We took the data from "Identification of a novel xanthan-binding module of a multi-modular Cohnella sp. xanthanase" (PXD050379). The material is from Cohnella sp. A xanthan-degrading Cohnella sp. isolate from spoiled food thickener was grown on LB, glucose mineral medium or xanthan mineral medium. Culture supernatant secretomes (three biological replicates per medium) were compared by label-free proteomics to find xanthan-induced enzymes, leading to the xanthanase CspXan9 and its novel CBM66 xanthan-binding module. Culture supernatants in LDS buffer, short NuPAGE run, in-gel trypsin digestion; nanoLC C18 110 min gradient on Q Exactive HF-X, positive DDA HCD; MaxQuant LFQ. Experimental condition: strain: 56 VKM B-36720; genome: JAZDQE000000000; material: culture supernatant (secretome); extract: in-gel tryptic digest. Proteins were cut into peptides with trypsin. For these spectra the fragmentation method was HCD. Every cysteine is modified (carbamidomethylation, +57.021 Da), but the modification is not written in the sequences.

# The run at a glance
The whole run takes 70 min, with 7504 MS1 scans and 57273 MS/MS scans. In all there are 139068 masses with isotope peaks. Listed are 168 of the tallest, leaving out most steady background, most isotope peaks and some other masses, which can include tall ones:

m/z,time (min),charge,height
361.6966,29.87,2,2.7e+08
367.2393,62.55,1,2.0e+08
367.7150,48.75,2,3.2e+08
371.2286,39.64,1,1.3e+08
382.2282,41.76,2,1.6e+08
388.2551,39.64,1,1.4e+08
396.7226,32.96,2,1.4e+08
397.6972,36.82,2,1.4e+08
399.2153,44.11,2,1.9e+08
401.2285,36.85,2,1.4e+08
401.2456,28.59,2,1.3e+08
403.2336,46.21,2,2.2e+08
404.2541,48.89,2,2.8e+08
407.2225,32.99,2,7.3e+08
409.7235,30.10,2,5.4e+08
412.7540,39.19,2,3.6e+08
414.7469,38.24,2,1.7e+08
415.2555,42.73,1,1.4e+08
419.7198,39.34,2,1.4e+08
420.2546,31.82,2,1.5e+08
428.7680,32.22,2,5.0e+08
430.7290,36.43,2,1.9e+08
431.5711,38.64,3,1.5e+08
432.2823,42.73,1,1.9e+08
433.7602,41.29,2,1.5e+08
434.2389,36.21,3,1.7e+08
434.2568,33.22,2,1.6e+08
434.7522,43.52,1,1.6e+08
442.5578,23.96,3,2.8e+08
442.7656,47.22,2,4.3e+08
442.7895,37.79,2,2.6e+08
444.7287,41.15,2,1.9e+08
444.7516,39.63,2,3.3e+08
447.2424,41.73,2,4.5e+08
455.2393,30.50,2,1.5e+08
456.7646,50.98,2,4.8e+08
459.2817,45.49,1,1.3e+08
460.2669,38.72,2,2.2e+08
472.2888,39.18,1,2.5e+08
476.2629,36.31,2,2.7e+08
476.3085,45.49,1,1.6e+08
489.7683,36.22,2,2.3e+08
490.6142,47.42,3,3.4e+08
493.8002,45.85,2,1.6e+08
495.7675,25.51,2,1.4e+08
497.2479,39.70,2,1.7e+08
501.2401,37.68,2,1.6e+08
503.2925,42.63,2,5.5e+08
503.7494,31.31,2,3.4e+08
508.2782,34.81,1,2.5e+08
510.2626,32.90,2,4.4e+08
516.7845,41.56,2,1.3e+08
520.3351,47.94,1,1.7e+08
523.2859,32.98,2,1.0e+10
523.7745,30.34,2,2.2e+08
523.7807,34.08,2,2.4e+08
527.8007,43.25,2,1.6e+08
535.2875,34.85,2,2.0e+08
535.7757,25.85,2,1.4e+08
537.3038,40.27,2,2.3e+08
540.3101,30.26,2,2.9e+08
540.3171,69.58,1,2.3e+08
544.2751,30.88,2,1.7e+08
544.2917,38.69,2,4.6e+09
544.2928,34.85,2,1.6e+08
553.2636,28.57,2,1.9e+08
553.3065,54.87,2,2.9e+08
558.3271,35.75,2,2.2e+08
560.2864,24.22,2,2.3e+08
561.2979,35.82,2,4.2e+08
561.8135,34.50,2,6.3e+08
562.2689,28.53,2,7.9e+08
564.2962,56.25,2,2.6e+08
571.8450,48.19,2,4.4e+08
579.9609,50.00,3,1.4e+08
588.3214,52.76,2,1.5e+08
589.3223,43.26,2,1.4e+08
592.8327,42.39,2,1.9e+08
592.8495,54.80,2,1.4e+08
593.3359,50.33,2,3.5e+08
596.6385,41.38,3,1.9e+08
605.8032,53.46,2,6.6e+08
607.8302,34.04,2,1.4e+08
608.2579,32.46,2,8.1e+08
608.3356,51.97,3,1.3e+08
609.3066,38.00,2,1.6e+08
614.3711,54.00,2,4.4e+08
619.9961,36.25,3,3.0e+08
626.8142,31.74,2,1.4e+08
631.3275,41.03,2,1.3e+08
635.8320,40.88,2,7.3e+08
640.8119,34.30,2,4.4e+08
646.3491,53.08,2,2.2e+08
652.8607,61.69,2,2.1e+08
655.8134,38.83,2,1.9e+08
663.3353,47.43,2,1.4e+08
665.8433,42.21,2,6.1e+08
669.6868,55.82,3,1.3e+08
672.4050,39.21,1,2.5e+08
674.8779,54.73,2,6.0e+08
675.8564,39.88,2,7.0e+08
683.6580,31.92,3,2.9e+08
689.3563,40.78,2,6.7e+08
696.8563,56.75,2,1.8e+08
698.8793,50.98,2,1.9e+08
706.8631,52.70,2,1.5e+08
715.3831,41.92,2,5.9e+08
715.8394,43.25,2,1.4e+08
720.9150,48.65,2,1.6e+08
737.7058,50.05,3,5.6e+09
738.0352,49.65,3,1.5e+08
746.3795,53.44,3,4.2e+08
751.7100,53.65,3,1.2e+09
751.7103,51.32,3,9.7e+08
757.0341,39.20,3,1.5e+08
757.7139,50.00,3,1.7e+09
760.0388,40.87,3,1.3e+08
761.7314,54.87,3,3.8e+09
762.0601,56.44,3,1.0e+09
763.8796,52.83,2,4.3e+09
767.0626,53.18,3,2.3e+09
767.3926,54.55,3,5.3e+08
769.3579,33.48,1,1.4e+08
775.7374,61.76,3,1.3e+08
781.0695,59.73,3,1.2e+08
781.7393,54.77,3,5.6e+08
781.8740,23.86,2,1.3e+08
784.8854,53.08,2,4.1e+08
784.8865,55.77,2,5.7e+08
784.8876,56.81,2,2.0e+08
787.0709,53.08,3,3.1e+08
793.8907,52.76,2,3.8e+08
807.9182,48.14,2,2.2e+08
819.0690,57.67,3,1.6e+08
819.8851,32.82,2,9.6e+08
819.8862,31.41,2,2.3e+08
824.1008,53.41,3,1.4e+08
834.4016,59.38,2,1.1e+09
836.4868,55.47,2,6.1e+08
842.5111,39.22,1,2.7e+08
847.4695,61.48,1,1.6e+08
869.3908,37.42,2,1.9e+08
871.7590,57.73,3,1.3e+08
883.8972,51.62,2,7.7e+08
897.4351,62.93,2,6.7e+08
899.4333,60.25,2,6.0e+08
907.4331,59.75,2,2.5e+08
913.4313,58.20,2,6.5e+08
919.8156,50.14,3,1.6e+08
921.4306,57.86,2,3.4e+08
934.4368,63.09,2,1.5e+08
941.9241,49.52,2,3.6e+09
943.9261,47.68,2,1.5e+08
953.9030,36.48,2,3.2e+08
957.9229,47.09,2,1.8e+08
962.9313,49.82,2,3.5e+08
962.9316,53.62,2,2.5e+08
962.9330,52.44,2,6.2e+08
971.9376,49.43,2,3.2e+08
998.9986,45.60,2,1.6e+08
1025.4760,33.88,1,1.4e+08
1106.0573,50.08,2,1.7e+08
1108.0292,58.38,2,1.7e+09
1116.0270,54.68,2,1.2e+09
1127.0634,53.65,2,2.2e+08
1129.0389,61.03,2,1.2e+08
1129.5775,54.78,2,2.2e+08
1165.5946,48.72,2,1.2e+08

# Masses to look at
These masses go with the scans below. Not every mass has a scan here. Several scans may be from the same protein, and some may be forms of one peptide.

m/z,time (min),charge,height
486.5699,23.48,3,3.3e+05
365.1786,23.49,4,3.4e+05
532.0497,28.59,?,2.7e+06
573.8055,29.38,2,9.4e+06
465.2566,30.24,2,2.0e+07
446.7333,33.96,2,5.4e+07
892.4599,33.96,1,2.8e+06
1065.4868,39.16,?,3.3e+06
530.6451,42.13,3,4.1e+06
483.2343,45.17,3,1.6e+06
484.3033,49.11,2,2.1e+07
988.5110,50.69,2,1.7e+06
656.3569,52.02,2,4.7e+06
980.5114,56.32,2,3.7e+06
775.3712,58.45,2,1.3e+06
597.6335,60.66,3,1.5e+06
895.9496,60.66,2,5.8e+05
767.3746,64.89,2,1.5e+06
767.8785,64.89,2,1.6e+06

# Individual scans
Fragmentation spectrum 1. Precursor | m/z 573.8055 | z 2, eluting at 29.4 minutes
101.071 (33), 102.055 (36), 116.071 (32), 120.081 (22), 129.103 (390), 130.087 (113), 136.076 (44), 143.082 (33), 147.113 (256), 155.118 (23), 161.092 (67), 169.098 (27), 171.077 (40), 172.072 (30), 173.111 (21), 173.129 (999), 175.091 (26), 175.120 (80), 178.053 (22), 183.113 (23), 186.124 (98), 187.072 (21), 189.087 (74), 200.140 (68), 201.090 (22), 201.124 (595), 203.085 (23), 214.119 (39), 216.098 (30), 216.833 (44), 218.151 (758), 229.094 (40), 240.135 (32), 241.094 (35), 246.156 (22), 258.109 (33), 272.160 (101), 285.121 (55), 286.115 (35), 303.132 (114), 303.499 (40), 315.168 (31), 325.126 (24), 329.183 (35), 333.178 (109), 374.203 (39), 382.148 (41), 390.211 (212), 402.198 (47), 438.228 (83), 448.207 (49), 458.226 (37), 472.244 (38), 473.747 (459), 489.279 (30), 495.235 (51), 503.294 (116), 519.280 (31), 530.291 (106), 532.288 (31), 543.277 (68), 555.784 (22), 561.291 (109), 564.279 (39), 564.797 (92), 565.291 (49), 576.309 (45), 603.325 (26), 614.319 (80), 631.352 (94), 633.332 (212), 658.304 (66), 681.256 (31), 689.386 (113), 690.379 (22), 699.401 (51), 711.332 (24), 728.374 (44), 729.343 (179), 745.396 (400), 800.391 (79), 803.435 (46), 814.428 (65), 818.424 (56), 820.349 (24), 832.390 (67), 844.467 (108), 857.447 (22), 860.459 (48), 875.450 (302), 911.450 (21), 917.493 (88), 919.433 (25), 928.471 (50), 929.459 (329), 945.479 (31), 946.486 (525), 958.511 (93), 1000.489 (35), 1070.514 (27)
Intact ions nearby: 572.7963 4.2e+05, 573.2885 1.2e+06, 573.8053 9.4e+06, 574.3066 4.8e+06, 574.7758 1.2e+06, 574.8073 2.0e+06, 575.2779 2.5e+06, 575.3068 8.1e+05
Marked peaks: {"immonium Q": 101.071, "y1-H2O": 129.103, "y1-NH3": 130.087, "y1": 147.113, "y2-H2O": 200.140, "y2-NH3": 201.124, "y2": 218.151, "y3-H2O": 315.168, "b3": 329.183, "y3": 333.178, "b4": 458.226, "precursor-H2O++": 564.797, "precursor-NH3++": 565.291, "y7": 689.386, "b8": 814.428, "y8": 818.424, "b9-H2O": 911.450, "y9": 917.493, "b9": 929.459, "b10": 1000.489}
Top hit: TQVQ(+0.98)LVSGDAK
Chance of being right: 99%

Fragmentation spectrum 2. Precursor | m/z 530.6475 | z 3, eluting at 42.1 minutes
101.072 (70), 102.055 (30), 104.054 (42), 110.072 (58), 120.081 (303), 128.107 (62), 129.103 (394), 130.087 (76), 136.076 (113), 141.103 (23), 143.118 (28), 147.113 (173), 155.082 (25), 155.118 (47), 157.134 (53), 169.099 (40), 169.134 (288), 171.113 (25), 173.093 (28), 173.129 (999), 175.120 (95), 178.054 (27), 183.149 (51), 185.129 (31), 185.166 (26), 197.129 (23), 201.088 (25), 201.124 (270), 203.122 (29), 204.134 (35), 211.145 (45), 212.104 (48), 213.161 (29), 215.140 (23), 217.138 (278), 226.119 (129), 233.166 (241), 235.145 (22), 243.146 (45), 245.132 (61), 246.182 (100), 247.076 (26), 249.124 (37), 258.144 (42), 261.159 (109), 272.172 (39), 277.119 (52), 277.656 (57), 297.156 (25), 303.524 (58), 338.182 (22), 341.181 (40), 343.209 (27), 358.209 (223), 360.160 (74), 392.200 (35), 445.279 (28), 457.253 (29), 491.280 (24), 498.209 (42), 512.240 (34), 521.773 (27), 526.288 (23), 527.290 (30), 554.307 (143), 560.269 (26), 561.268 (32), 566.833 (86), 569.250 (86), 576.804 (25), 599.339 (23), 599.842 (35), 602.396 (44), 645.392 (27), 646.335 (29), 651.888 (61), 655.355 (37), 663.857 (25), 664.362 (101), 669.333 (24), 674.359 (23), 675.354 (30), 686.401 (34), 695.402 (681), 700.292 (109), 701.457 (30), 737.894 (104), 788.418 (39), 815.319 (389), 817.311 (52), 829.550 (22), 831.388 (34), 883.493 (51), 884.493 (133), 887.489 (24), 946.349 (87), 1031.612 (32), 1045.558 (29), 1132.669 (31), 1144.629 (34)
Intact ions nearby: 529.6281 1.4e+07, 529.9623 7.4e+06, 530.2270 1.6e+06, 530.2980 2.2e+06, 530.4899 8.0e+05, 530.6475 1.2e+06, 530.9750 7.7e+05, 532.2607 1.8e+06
Marked peaks: no ion series assigned
Top hit: none found

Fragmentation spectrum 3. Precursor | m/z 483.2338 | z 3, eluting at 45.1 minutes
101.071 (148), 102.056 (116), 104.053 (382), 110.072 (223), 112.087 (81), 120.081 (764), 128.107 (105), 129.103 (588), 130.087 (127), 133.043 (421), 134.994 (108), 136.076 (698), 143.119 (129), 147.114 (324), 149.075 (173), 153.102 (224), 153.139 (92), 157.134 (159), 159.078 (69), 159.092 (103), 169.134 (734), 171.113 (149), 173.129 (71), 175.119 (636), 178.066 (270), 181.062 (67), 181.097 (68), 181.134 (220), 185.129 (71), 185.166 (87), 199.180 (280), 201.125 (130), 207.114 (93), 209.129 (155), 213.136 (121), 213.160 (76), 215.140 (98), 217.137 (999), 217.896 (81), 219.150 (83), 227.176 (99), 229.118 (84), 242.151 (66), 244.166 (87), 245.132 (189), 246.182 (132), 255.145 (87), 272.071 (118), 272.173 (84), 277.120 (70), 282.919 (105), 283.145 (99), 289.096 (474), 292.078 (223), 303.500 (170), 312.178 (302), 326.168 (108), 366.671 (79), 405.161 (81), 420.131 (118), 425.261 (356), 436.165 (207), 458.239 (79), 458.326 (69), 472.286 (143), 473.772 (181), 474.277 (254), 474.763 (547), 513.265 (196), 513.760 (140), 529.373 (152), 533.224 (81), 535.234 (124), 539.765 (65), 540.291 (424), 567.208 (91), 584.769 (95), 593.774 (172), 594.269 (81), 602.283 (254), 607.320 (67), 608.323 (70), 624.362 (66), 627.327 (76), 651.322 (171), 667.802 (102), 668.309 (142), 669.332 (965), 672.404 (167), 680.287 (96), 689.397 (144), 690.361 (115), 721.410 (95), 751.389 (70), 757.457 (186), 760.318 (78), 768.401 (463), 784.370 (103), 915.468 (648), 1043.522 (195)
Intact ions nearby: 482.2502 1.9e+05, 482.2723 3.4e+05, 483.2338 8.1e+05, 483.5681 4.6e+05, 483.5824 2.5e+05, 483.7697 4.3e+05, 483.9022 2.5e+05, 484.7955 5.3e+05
Marked peaks: {"immonium Q": 101.071, "immonium E": 102.056, "immonium M": 104.053, "immonium H": 110.072, "immonium R-NH3": 112.087, "immonium F": 120.081, "immonium C(cam)": 133.043, "y1": 175.119, "int VE-CO": 201.125, "y3++": 213.136, "a2": 217.137, "int VE": 229.118, "b2": 245.132, "int CQ": 289.096, "int MC": 292.078, "y2": 312.178, "y5-H2O++": 326.168, "b3": 405.161, "y3": 425.261, "int CQF": 436.165, "y7++": 458.239, "y8-H2O++": 513.265, "y8-NH3++": 513.760, "b4": 533.224, "int CQFV": 535.234, "y4": 540.291, "int MCQF": 567.208, "y9-NH3++": 593.774, "y9++": 602.283, "y5-H2O": 651.322, "y10++": 667.802, "y10++ M+1": 668.309, "y5": 669.332, "b5": 680.287, "y6": 768.401, "y7": 915.468, "y8": 1043.522}
Top hit: IMCQFVEDIHR
Chance of being right: 99%

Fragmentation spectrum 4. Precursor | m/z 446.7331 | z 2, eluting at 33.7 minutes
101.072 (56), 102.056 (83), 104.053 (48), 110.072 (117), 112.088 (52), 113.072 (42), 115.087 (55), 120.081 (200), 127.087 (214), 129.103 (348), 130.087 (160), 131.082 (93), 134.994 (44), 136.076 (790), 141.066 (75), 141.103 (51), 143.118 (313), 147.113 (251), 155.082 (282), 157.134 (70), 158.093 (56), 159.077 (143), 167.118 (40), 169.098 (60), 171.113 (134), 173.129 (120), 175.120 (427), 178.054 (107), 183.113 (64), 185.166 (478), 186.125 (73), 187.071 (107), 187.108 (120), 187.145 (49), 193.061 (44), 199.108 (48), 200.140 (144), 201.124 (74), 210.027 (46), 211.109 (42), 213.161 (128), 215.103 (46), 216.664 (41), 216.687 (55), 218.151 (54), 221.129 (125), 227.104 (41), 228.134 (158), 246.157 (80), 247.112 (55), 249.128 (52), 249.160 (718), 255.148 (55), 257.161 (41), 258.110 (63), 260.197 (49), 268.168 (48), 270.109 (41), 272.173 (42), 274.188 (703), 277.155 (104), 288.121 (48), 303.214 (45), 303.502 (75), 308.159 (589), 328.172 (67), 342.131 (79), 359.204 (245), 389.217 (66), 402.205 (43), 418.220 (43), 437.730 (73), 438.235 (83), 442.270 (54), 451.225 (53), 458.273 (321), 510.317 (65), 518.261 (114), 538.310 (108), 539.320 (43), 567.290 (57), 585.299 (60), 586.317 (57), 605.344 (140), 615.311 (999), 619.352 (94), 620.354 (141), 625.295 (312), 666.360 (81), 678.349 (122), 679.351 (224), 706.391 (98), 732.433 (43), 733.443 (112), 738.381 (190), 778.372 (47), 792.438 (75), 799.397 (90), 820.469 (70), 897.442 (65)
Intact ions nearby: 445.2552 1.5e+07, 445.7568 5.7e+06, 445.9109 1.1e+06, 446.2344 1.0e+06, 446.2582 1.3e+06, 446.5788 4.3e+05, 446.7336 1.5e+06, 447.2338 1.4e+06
Marked peaks: {"immonium E": 102.056, "immonium R-NH3": 112.088, "immonium Y": 136.076, "y1-NH3": 158.093, "y1": 175.120, "a2": 249.160, "y2-NH3": 257.161, "y2": 274.188, "b2": 277.155, "y5++": 308.159, "int PED": 342.131, "y3": 389.217, "y4": 518.261, "y5": 615.311, "y6": 778.372}
Top hit: IYPEDVR with an M+1 precursor
Chance of being right: 99%

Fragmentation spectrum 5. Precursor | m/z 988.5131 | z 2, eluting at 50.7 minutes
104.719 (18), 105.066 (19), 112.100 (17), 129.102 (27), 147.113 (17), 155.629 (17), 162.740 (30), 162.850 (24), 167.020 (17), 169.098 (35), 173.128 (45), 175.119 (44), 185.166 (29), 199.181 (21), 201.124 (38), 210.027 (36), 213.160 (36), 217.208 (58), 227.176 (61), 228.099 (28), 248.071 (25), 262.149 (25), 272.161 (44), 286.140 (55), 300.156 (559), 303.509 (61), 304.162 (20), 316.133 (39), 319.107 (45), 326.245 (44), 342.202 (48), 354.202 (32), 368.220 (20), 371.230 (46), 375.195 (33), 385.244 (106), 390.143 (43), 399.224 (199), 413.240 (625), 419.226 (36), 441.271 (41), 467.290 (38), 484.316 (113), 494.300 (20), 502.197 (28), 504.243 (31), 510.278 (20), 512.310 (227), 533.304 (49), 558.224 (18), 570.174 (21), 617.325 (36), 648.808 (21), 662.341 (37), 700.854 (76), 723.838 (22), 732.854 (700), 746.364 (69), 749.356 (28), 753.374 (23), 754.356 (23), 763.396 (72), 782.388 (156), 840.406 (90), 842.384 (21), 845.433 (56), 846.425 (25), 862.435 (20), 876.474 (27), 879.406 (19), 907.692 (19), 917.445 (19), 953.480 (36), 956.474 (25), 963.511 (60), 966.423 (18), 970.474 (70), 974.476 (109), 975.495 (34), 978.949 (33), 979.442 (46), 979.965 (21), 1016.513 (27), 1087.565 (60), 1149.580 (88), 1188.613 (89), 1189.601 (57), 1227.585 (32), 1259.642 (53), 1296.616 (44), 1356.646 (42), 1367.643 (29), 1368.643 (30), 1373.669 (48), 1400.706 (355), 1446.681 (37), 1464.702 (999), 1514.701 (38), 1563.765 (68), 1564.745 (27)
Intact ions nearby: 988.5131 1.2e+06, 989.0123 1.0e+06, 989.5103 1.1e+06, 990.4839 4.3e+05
Marked peaks: {"int PA": 169.098, "int SI-CO": 173.128, "y1": 175.119, "int LV-CO": 185.166, "int IL-CO": 199.181, "int SI": 201.124, "int LV": 213.160, "int IL": 227.176, "y2": 262.149, "a3": 272.161, "b3": 300.156, "int PAM(+15.99)": 316.133, "int ILV": 326.245, "int DIL": 342.202, "a4": 385.244, "b4": 413.240, "int DILV": 441.271, "a5": 484.316, "b5-H2O": 494.300, "int PAM(+15.99)GE": 502.197, "b5": 512.310, "y5": 533.304, "y12++": 648.808, "y6": 662.341, "y14-CH4SO++": 700.854, "y14++": 732.854, "y7-NH3": 746.364, "y7": 763.396, "y15++": 782.388, "y8": 876.474, "y9": 963.511, "y11": 1149.580, "y12": 1296.616, "y13": 1367.643, "y13 M+1": 1368.643, "y14-CH4SO": 1400.706, "y14-H2O": 1446.681, "y14": 1464.702, "y15": 1563.765}
Top hit: ADILVPAM(+15.99)GESITEGTISR
Chance of being right: 99%

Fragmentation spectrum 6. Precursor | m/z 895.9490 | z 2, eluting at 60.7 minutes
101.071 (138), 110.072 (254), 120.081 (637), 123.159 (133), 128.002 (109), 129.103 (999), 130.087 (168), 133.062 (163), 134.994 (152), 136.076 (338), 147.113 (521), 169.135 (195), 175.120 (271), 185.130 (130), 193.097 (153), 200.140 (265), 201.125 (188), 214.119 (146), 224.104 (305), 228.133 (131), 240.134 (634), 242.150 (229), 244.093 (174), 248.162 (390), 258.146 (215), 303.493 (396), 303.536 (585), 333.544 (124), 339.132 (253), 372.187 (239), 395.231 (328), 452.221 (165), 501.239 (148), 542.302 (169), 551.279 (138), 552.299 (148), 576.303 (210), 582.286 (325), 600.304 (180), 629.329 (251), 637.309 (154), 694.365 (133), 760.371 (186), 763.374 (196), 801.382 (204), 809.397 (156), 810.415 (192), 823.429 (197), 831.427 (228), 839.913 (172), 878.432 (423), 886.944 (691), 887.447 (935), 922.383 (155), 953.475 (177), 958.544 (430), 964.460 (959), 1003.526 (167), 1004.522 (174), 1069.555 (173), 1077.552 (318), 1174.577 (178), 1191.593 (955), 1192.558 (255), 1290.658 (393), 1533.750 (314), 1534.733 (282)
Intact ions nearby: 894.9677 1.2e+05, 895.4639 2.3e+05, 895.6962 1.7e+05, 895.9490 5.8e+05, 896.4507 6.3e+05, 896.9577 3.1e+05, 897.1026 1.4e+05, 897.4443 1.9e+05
Marked peaks: {"immonium F": 120.081, "y1-H2O": 129.103, "y1-NH3": 130.087, "y1": 147.113, "int VN": 214.119, "b2-H2O": 240.134, "int NE": 244.093, "y2": 248.162, "b2": 258.146, "b3": 372.187, "y3": 395.231, "b4": 501.239, "y4": 542.302, "b5-H2O": 582.286, "b5": 600.304, "y5": 629.329, "y6": 760.371, "b13-H2O++": 763.374, "b7-NH3": 810.415, "y14++": 831.427, "precursor-H2O++": 886.944, "precursor-NH3++": 887.447, "y8": 964.460, "y9": 1077.552, "y10-NH3": 1174.577, "y10": 1191.593, "y11": 1290.658, "y13": 1533.750}
Top hit: EKNEVNLGFMSFFTK
Chance of being right: 99%

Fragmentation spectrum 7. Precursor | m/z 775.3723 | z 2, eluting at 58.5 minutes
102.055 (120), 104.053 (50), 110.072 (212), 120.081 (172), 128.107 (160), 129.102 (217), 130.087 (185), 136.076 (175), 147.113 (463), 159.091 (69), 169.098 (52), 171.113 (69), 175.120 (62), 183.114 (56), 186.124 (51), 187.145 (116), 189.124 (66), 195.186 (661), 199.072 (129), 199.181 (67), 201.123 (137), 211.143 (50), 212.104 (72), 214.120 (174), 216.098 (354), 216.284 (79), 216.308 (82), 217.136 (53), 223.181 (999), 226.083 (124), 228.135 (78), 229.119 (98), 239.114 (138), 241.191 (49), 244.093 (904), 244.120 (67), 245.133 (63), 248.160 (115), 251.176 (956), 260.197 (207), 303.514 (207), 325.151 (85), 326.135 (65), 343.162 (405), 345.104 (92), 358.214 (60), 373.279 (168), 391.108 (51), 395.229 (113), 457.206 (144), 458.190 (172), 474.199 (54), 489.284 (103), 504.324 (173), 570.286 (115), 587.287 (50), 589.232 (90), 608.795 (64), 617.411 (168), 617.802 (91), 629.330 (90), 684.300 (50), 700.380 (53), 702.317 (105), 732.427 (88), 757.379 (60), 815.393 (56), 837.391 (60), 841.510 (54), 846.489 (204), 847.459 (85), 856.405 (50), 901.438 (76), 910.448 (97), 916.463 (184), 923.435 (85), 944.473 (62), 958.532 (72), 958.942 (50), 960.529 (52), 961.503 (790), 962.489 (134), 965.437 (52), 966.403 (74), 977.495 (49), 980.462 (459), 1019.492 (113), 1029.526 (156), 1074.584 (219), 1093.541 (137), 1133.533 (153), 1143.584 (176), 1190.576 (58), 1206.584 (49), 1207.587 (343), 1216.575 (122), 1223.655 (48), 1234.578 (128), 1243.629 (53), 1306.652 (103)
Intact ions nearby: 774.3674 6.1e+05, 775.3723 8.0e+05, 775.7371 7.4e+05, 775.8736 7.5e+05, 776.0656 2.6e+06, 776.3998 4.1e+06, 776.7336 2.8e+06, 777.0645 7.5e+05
Against scan 6, this peptide measures about 241.15 Da lighter. The peaks in common include scan 6's y1, y2, y3 and y5.
Marked peaks: {"immonium E": 102.055, "immonium M": 104.053, "immonium F": 120.081, "y1-H2O": 129.102, "y1-NH3": 130.087, "y1": 147.113, "a2": 216.098, "b2-H2O": 226.083, "b2": 244.093, "y2": 248.160, "b3-H2O": 325.151, "b3-NH3": 326.135, "b3": 343.162, "y3": 395.229, "b4": 457.206, "b5": 570.286, "y5": 629.330, "y8-CH4SO": 916.463, "y7": 923.435, "y8": 980.462, "y9": 1093.541, "y10-CH4SO": 1143.584, "y10": 1207.587, "y11": 1306.652}
Top hit: NEVNLGFM(+15.99)SFFTK
Chance of being right: 99%

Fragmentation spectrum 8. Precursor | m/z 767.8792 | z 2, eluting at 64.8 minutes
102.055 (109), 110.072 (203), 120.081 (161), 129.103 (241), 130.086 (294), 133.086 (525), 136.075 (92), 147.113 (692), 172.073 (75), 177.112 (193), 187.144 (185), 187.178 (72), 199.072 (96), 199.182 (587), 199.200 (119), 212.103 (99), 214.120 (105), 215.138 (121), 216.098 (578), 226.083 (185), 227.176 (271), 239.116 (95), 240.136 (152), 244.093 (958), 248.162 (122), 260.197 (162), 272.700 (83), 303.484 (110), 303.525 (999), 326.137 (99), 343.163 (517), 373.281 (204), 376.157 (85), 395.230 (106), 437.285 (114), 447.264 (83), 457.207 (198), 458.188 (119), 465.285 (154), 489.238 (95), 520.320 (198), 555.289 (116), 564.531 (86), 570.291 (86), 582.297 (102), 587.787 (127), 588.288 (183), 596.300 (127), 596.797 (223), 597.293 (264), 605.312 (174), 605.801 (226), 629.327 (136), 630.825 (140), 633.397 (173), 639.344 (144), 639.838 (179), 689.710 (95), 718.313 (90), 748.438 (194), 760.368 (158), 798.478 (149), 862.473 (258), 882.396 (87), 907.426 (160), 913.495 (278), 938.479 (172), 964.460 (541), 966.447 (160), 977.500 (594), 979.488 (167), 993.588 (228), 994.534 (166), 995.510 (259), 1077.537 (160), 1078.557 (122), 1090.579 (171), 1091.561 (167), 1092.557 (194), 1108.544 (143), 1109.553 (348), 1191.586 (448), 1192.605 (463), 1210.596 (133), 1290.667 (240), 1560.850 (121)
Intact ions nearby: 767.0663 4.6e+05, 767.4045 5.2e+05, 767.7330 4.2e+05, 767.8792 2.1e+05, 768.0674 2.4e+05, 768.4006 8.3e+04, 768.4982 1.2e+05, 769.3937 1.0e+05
Marked peaks: {"immonium E": 102.055, "immonium F": 120.081, "y1-H2O": 129.103, "y1-NH3": 130.086, "y1": 147.113, "a2": 216.098, "b2-H2O": 226.083, "b2": 244.093, "y2": 248.162, "b3-NH3": 326.137, "b3": 343.163, "y3": 395.230, "b4": 457.207, "b5": 570.291, "y10-NH3++": 587.787, "y10-NH3++ M+1": 588.288, "y10++": 596.300, "y10++ M+1": 596.797, "y5": 629.327, "y6": 760.368, "y7": 907.426, "y8": 964.460, "y9": 1077.537, "y10": 1191.586, "y11": 1290.667}
Top hit: NEVNLGFMSFFTK with an M+1 precursor
Chance of being right: 99%

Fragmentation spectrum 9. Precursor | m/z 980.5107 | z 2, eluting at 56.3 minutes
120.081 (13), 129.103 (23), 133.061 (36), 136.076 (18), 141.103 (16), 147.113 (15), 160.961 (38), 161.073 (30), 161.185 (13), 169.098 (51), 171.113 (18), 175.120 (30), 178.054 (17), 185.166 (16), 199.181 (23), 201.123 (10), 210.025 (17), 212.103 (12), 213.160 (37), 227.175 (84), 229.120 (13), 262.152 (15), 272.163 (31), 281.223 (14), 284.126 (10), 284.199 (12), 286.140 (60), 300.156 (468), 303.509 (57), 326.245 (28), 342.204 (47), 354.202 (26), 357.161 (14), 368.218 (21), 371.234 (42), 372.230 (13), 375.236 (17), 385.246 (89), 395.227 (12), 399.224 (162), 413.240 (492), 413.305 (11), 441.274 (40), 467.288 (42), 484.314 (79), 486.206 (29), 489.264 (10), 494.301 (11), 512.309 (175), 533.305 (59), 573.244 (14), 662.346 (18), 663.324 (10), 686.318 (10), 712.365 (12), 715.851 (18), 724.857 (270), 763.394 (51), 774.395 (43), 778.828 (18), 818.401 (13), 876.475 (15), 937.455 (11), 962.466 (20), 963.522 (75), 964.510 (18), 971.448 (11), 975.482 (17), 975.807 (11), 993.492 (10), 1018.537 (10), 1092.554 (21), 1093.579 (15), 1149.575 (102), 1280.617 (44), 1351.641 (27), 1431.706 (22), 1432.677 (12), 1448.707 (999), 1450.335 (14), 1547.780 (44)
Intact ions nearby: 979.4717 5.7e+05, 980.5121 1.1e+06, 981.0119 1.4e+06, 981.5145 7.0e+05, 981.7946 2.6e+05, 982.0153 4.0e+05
Relative to scan 5, the neutral mass is about 16.00 Da lighter. Shared peaks include scan 5's y1, y2, y5, y6, y7, y8, y9 and y11. Moved by the same mass, divided by the ion's charge: that scan's y12 to 1280.617, y13 to 1351.641, y14 to 1448.707, y14++ to 724.857, y15 to 1547.780.
Marked peaks: {"int PA-CO": 141.103, "int PA": 169.098, "y1": 175.120, "int LV-CO": 185.166, "int IL-CO": 199.181, "int SI": 201.123, "int LV": 213.160, "int IL": 227.175, "int DI": 229.120, "y2": 262.152, "a3": 272.163, "b3": 300.156, "int ILV": 326.245, "int DIL": 342.204, "int PAMG": 357.161, "y3": 375.236, "a4": 385.246, "b4-H2O": 395.227, "b4": 413.240, "int DILV": 441.274, "a5": 484.314, "int PAMGE": 486.206, "b5-H2O": 494.301, "b5": 512.309, "y5": 533.305, "y6": 662.346, "y14-H2O++": 715.851, "y14++": 724.857, "y7": 763.394, "y15++": 774.395, "y8": 876.475, "y9": 963.522, "y10": 1092.554, "y11": 1149.575, "y12": 1280.617, "y13": 1351.641, "y14": 1448.707, "y15": 1547.780}
Top hit: ADILVPAMGESITEGTISR
Chance of being right: 99%

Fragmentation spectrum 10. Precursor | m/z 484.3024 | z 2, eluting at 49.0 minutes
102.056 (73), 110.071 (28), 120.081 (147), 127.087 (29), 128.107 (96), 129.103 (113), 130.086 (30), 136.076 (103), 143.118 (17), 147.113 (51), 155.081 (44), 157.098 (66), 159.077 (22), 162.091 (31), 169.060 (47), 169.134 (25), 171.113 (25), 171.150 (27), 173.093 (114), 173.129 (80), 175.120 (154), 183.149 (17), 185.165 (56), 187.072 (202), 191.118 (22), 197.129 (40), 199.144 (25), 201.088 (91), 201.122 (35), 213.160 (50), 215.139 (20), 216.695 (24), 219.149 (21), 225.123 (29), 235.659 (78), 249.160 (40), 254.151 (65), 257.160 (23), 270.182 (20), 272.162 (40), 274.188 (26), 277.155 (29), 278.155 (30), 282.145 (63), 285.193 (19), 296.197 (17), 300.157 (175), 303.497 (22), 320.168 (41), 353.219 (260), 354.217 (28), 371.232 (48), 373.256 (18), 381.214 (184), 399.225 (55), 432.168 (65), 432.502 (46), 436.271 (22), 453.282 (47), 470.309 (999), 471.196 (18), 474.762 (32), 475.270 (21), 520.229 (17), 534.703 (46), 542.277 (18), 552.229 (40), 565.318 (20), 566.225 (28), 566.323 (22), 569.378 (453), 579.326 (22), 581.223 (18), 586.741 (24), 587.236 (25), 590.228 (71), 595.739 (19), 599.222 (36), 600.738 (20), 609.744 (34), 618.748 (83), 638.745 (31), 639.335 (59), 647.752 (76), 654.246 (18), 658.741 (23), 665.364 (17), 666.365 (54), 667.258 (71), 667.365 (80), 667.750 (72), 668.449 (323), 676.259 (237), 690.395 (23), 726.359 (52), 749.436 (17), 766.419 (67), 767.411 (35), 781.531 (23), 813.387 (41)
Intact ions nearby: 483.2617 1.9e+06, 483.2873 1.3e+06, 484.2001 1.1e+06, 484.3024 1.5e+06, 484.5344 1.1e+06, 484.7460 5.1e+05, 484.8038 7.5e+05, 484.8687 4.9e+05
Marked peaks: {"a1": 102.056, "int GL-CO": 143.118, "a2": 159.077, "b2-H2O": 169.060, "int VP-CO": 169.134, "int GL": 171.113, "int VV-CO": 171.150, "y1": 175.120, "int LV-CO": 185.165, "b2": 187.072, "int VP": 197.129, "int VV": 199.144, "int LV": 213.160, "y4++": 235.659, "y2-NH3": 257.160, "int GLV": 270.182, "a3": 272.162, "y2": 274.188, "b3-H2O": 282.145, "y5++": 285.193, "int VVP": 296.197, "b3": 300.157, "a4": 371.232, "y3": 373.256, "b4-H2O": 381.214, "b4": 399.225, "y4-NH3": 453.282, "y4": 470.309, "y5": 569.378, "y6": 668.449, "y7": 781.531}
Top hit: EGLVVPVVR
Chance of being right: 99%

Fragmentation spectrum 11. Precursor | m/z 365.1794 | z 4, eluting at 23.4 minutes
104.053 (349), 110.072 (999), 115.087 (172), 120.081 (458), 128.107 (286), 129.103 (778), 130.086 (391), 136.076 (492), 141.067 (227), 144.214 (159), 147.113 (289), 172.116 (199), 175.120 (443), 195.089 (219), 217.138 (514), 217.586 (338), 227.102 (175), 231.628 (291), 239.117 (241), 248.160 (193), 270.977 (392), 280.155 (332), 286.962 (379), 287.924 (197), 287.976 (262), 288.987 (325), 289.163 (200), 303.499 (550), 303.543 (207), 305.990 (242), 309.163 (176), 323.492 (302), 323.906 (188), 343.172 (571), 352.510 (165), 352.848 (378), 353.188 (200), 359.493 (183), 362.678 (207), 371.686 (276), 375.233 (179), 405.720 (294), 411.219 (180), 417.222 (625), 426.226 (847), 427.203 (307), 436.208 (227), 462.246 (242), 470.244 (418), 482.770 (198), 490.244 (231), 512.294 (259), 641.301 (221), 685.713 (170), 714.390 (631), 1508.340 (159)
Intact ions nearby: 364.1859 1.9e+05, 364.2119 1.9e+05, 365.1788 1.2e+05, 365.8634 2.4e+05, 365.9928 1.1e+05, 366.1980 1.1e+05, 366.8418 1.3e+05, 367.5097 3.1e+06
Marked peaks: {"immonium H": 110.072, "immonium F": 120.081, "y1": 175.120, "y2": 289.163, "y8+++": 323.492, "b3": 343.172, "y6-H2O++": 362.678, "y6++": 371.686, "y3": 426.226, "y7-H2O++": 427.203, "y7++": 436.208, "a4": 462.246, "b4": 490.244}
Top hit: GERFPETTNHNR
Chance of being right: 98%

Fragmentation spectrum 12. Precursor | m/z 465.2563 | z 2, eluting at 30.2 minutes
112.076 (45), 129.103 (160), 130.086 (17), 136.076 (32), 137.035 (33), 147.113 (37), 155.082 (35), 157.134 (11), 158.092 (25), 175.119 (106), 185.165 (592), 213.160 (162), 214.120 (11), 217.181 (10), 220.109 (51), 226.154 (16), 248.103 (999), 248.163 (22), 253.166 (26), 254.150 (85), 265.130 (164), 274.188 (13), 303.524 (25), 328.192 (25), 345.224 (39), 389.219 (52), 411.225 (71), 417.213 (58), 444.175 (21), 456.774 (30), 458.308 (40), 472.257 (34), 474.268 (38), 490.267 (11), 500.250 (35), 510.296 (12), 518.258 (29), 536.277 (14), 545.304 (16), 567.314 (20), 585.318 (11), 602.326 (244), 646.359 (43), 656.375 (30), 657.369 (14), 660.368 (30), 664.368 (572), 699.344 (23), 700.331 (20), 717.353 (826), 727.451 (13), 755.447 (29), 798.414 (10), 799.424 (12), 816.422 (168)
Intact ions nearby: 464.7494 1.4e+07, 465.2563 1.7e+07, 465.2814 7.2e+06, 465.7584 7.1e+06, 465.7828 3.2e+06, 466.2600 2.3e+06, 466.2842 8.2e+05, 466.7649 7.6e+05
Marked peaks: {"y1-NH3": 158.092, "y1": 175.119, "a2": 185.165, "b2": 213.160, "y2": 274.188, "y3": 345.224, "y4": 474.268, "y5": 545.304, "y6": 602.326, "y7-H2O": 699.344, "y7-NH3": 700.331, "y7": 717.353, "y8-H2O": 798.414, "y8": 816.422}
Top hit: IVDGAEAVR
Chance of being right: 99%

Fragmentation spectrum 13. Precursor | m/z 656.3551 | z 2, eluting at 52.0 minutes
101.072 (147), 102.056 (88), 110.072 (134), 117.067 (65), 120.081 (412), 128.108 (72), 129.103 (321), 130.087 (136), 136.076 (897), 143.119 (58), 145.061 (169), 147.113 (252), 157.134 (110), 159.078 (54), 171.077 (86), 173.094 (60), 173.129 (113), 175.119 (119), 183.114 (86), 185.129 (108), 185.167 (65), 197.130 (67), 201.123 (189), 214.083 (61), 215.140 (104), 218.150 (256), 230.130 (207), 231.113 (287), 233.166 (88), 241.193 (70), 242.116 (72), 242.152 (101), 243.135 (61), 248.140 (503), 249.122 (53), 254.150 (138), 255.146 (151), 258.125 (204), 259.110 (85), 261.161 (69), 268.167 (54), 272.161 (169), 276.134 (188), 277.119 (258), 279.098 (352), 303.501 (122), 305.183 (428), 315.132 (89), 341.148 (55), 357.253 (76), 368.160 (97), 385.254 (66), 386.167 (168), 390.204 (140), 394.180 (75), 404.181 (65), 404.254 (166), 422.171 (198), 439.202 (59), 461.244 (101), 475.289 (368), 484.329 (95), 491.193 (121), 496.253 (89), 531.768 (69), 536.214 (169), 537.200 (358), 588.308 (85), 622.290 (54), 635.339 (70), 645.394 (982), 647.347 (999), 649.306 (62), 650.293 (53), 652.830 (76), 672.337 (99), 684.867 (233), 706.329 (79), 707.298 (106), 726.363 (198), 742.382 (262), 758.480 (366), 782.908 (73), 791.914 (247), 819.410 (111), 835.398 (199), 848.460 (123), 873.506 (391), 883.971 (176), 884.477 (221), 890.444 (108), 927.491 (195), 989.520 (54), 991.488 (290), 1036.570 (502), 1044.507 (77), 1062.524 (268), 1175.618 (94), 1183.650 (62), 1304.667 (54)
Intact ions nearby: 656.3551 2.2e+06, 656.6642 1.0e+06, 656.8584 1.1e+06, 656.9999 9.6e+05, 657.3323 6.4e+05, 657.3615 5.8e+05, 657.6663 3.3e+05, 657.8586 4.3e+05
Marked peaks: {"a1": 101.072, "immonium F": 120.081, "y1-H2O": 129.103, "y1-NH3": 130.087, "immonium Y": 136.076, "y1": 147.113, "int IA-CO": 157.134, "int SA": 159.078, "int IA": 185.129, "y2-NH3": 201.123, "y2": 218.150, "int GIA": 242.152, "a2": 248.140, "b2-H2O": 258.125, "b2-NH3": 259.110, "b2": 276.134, "int YD": 279.098, "y3": 305.183, "y4": 404.254, "b3-NH3": 422.171, "b3": 439.202, "y5": 475.289, "b4-H2O": 536.214, "b4-NH3": 537.200, "y7": 645.394, "precursor-H2O++": 647.347, "b5-H2O": 649.306, "y8": 758.480, "b7-H2O": 819.410, "y9": 873.506, "b8-H2O": 890.444, "b9-H2O": 989.520, "y10": 1036.570, "y11": 1183.650}
Top hit: QFYDIGIAVSAK
Chance of being right: 99%

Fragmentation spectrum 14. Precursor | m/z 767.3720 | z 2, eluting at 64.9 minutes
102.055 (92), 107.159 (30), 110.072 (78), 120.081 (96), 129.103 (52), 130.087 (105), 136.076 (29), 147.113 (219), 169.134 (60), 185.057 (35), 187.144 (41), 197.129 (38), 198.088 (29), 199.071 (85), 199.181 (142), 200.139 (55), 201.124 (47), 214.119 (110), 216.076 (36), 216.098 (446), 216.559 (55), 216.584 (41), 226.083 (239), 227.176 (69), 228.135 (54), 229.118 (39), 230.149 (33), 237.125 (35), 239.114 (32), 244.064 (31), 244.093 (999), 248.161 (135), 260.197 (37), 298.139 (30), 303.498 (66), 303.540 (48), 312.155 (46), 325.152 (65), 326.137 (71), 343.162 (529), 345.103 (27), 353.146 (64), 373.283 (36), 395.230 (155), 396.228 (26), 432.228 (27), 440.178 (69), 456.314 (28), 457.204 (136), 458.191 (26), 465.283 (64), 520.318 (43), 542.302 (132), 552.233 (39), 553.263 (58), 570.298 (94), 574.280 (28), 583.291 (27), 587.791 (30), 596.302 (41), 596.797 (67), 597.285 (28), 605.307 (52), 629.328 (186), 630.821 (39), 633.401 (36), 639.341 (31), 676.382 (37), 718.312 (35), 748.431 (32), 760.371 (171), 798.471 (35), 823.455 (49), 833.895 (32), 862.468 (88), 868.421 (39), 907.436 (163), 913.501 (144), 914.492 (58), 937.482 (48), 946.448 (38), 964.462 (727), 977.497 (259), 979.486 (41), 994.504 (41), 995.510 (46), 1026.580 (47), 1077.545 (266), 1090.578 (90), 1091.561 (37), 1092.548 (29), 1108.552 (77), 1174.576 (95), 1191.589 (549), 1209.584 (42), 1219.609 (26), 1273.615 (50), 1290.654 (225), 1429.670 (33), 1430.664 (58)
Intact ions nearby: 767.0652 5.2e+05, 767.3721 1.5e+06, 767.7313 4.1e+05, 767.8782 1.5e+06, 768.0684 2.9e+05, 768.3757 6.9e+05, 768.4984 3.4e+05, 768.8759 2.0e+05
Compared with scan 7, the neutral mass is about 16.00 Da lighter. Shared peaks include scan 7's b2, b3, b4, y1, y2, y3 and y5. Moved by the same mass: scan 7's y7 to 907.436, y8 to 964.462, y9 to 1077.545, y10 to 1191.589, y11 to 1290.654.
Marked peaks: {"immonium E": 102.055, "immonium F": 120.081, "y1-H2O": 129.103, "y1-NH3": 130.087, "y1": 147.113, "int NL-CO": 200.139, "int EV-CO": 201.124, "int VN": 214.119, "a2": 216.098, "b2-H2O": 226.083, "int NL": 228.135, "int EV": 229.118, "y2-H2O": 230.149, "b2": 244.093, "y2": 248.161, "b3-H2O": 325.152, "b3-NH3": 326.137, "b3": 343.162, "y3": 395.230, "int NLGF": 432.228, "b4-NH3": 440.178, "b4": 457.204, "y4": 542.302, "b5-NH3": 553.263, "y10-NH3++": 587.791, "y10++": 596.302, "y5": 629.328, "y6": 760.371, "y7": 907.436, "y8-H2O": 946.448, "y8": 964.462, "y9": 1077.545, "y10": 1191.589, "y11": 1290.654}
Top hit: NEVNLGFMSFFTK
Chance of being right: 90%
Probably mixed in: IITHPNFNGNTLDNDIM(+15.99)LIK (3+), giving b2 227.176, y2 260.197, y3 373.283, b4 465.283, y4 520.318, y5 633.401, b6 676.382, y6 748.431, y7 862.468, y8 977.497, y9 1090.578, b10 1108.552

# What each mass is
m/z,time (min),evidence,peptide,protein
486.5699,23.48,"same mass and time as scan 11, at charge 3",GERFPETTNHNR,YjzC family protein (A0ABT6TRS2)
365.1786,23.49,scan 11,GERFPETTNHNR,YjzC family protein (A0ABT6TRS2)
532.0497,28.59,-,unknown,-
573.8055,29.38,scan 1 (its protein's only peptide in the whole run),TQVQ(+0.98)LVSGDAK,Ig-like domain-containing protein (A0ABT6TK94) (rests on one peptide)
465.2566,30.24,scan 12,IVDGAEAVR,odhB
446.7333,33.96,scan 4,IYPEDVR with an M+1 precursor,odhB
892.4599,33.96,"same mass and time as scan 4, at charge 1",IYPEDVR with an M+1 precursor,odhB
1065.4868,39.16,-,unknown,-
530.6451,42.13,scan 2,unknown,-
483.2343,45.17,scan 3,IMCQFVEDIHR,GTP pyrophosphokinase family protein (A0ABT6TEG1)
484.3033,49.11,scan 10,EGLVVPVVR,odhB
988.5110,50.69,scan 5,ADILVPAM(+15.99)GESITEGTISR,odhB
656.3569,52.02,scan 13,QFYDIGIAVSAK,odhB
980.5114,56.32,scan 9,ADILVPAMGESITEGTISR,odhB
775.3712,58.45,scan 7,NEVNLGFM(+15.99)SFFTK,odhB
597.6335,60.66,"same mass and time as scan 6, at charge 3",EKNEVNLGFMSFFTK,odhB
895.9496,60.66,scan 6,EKNEVNLGFMSFFTK,odhB
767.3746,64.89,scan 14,NEVNLGFMSFFTK,odhB
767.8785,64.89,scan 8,NEVNLGFMSFFTK with an M+1 precursor,odhB

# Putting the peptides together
- Scans 4, 5, 6, 7, 8, 9, 10, 12, 13 and 14: 7 peptides of Dihydrolipoyllysine-residue succinyltransferase component of 2-oxoglutarate dehydrogenase complex (odhB, A0ABT6TBZ3, Cohnella hashimotonis). These scans cover residues 2-20, 149-155, 239-253, 278-298 and 393-401 of its 420 residues.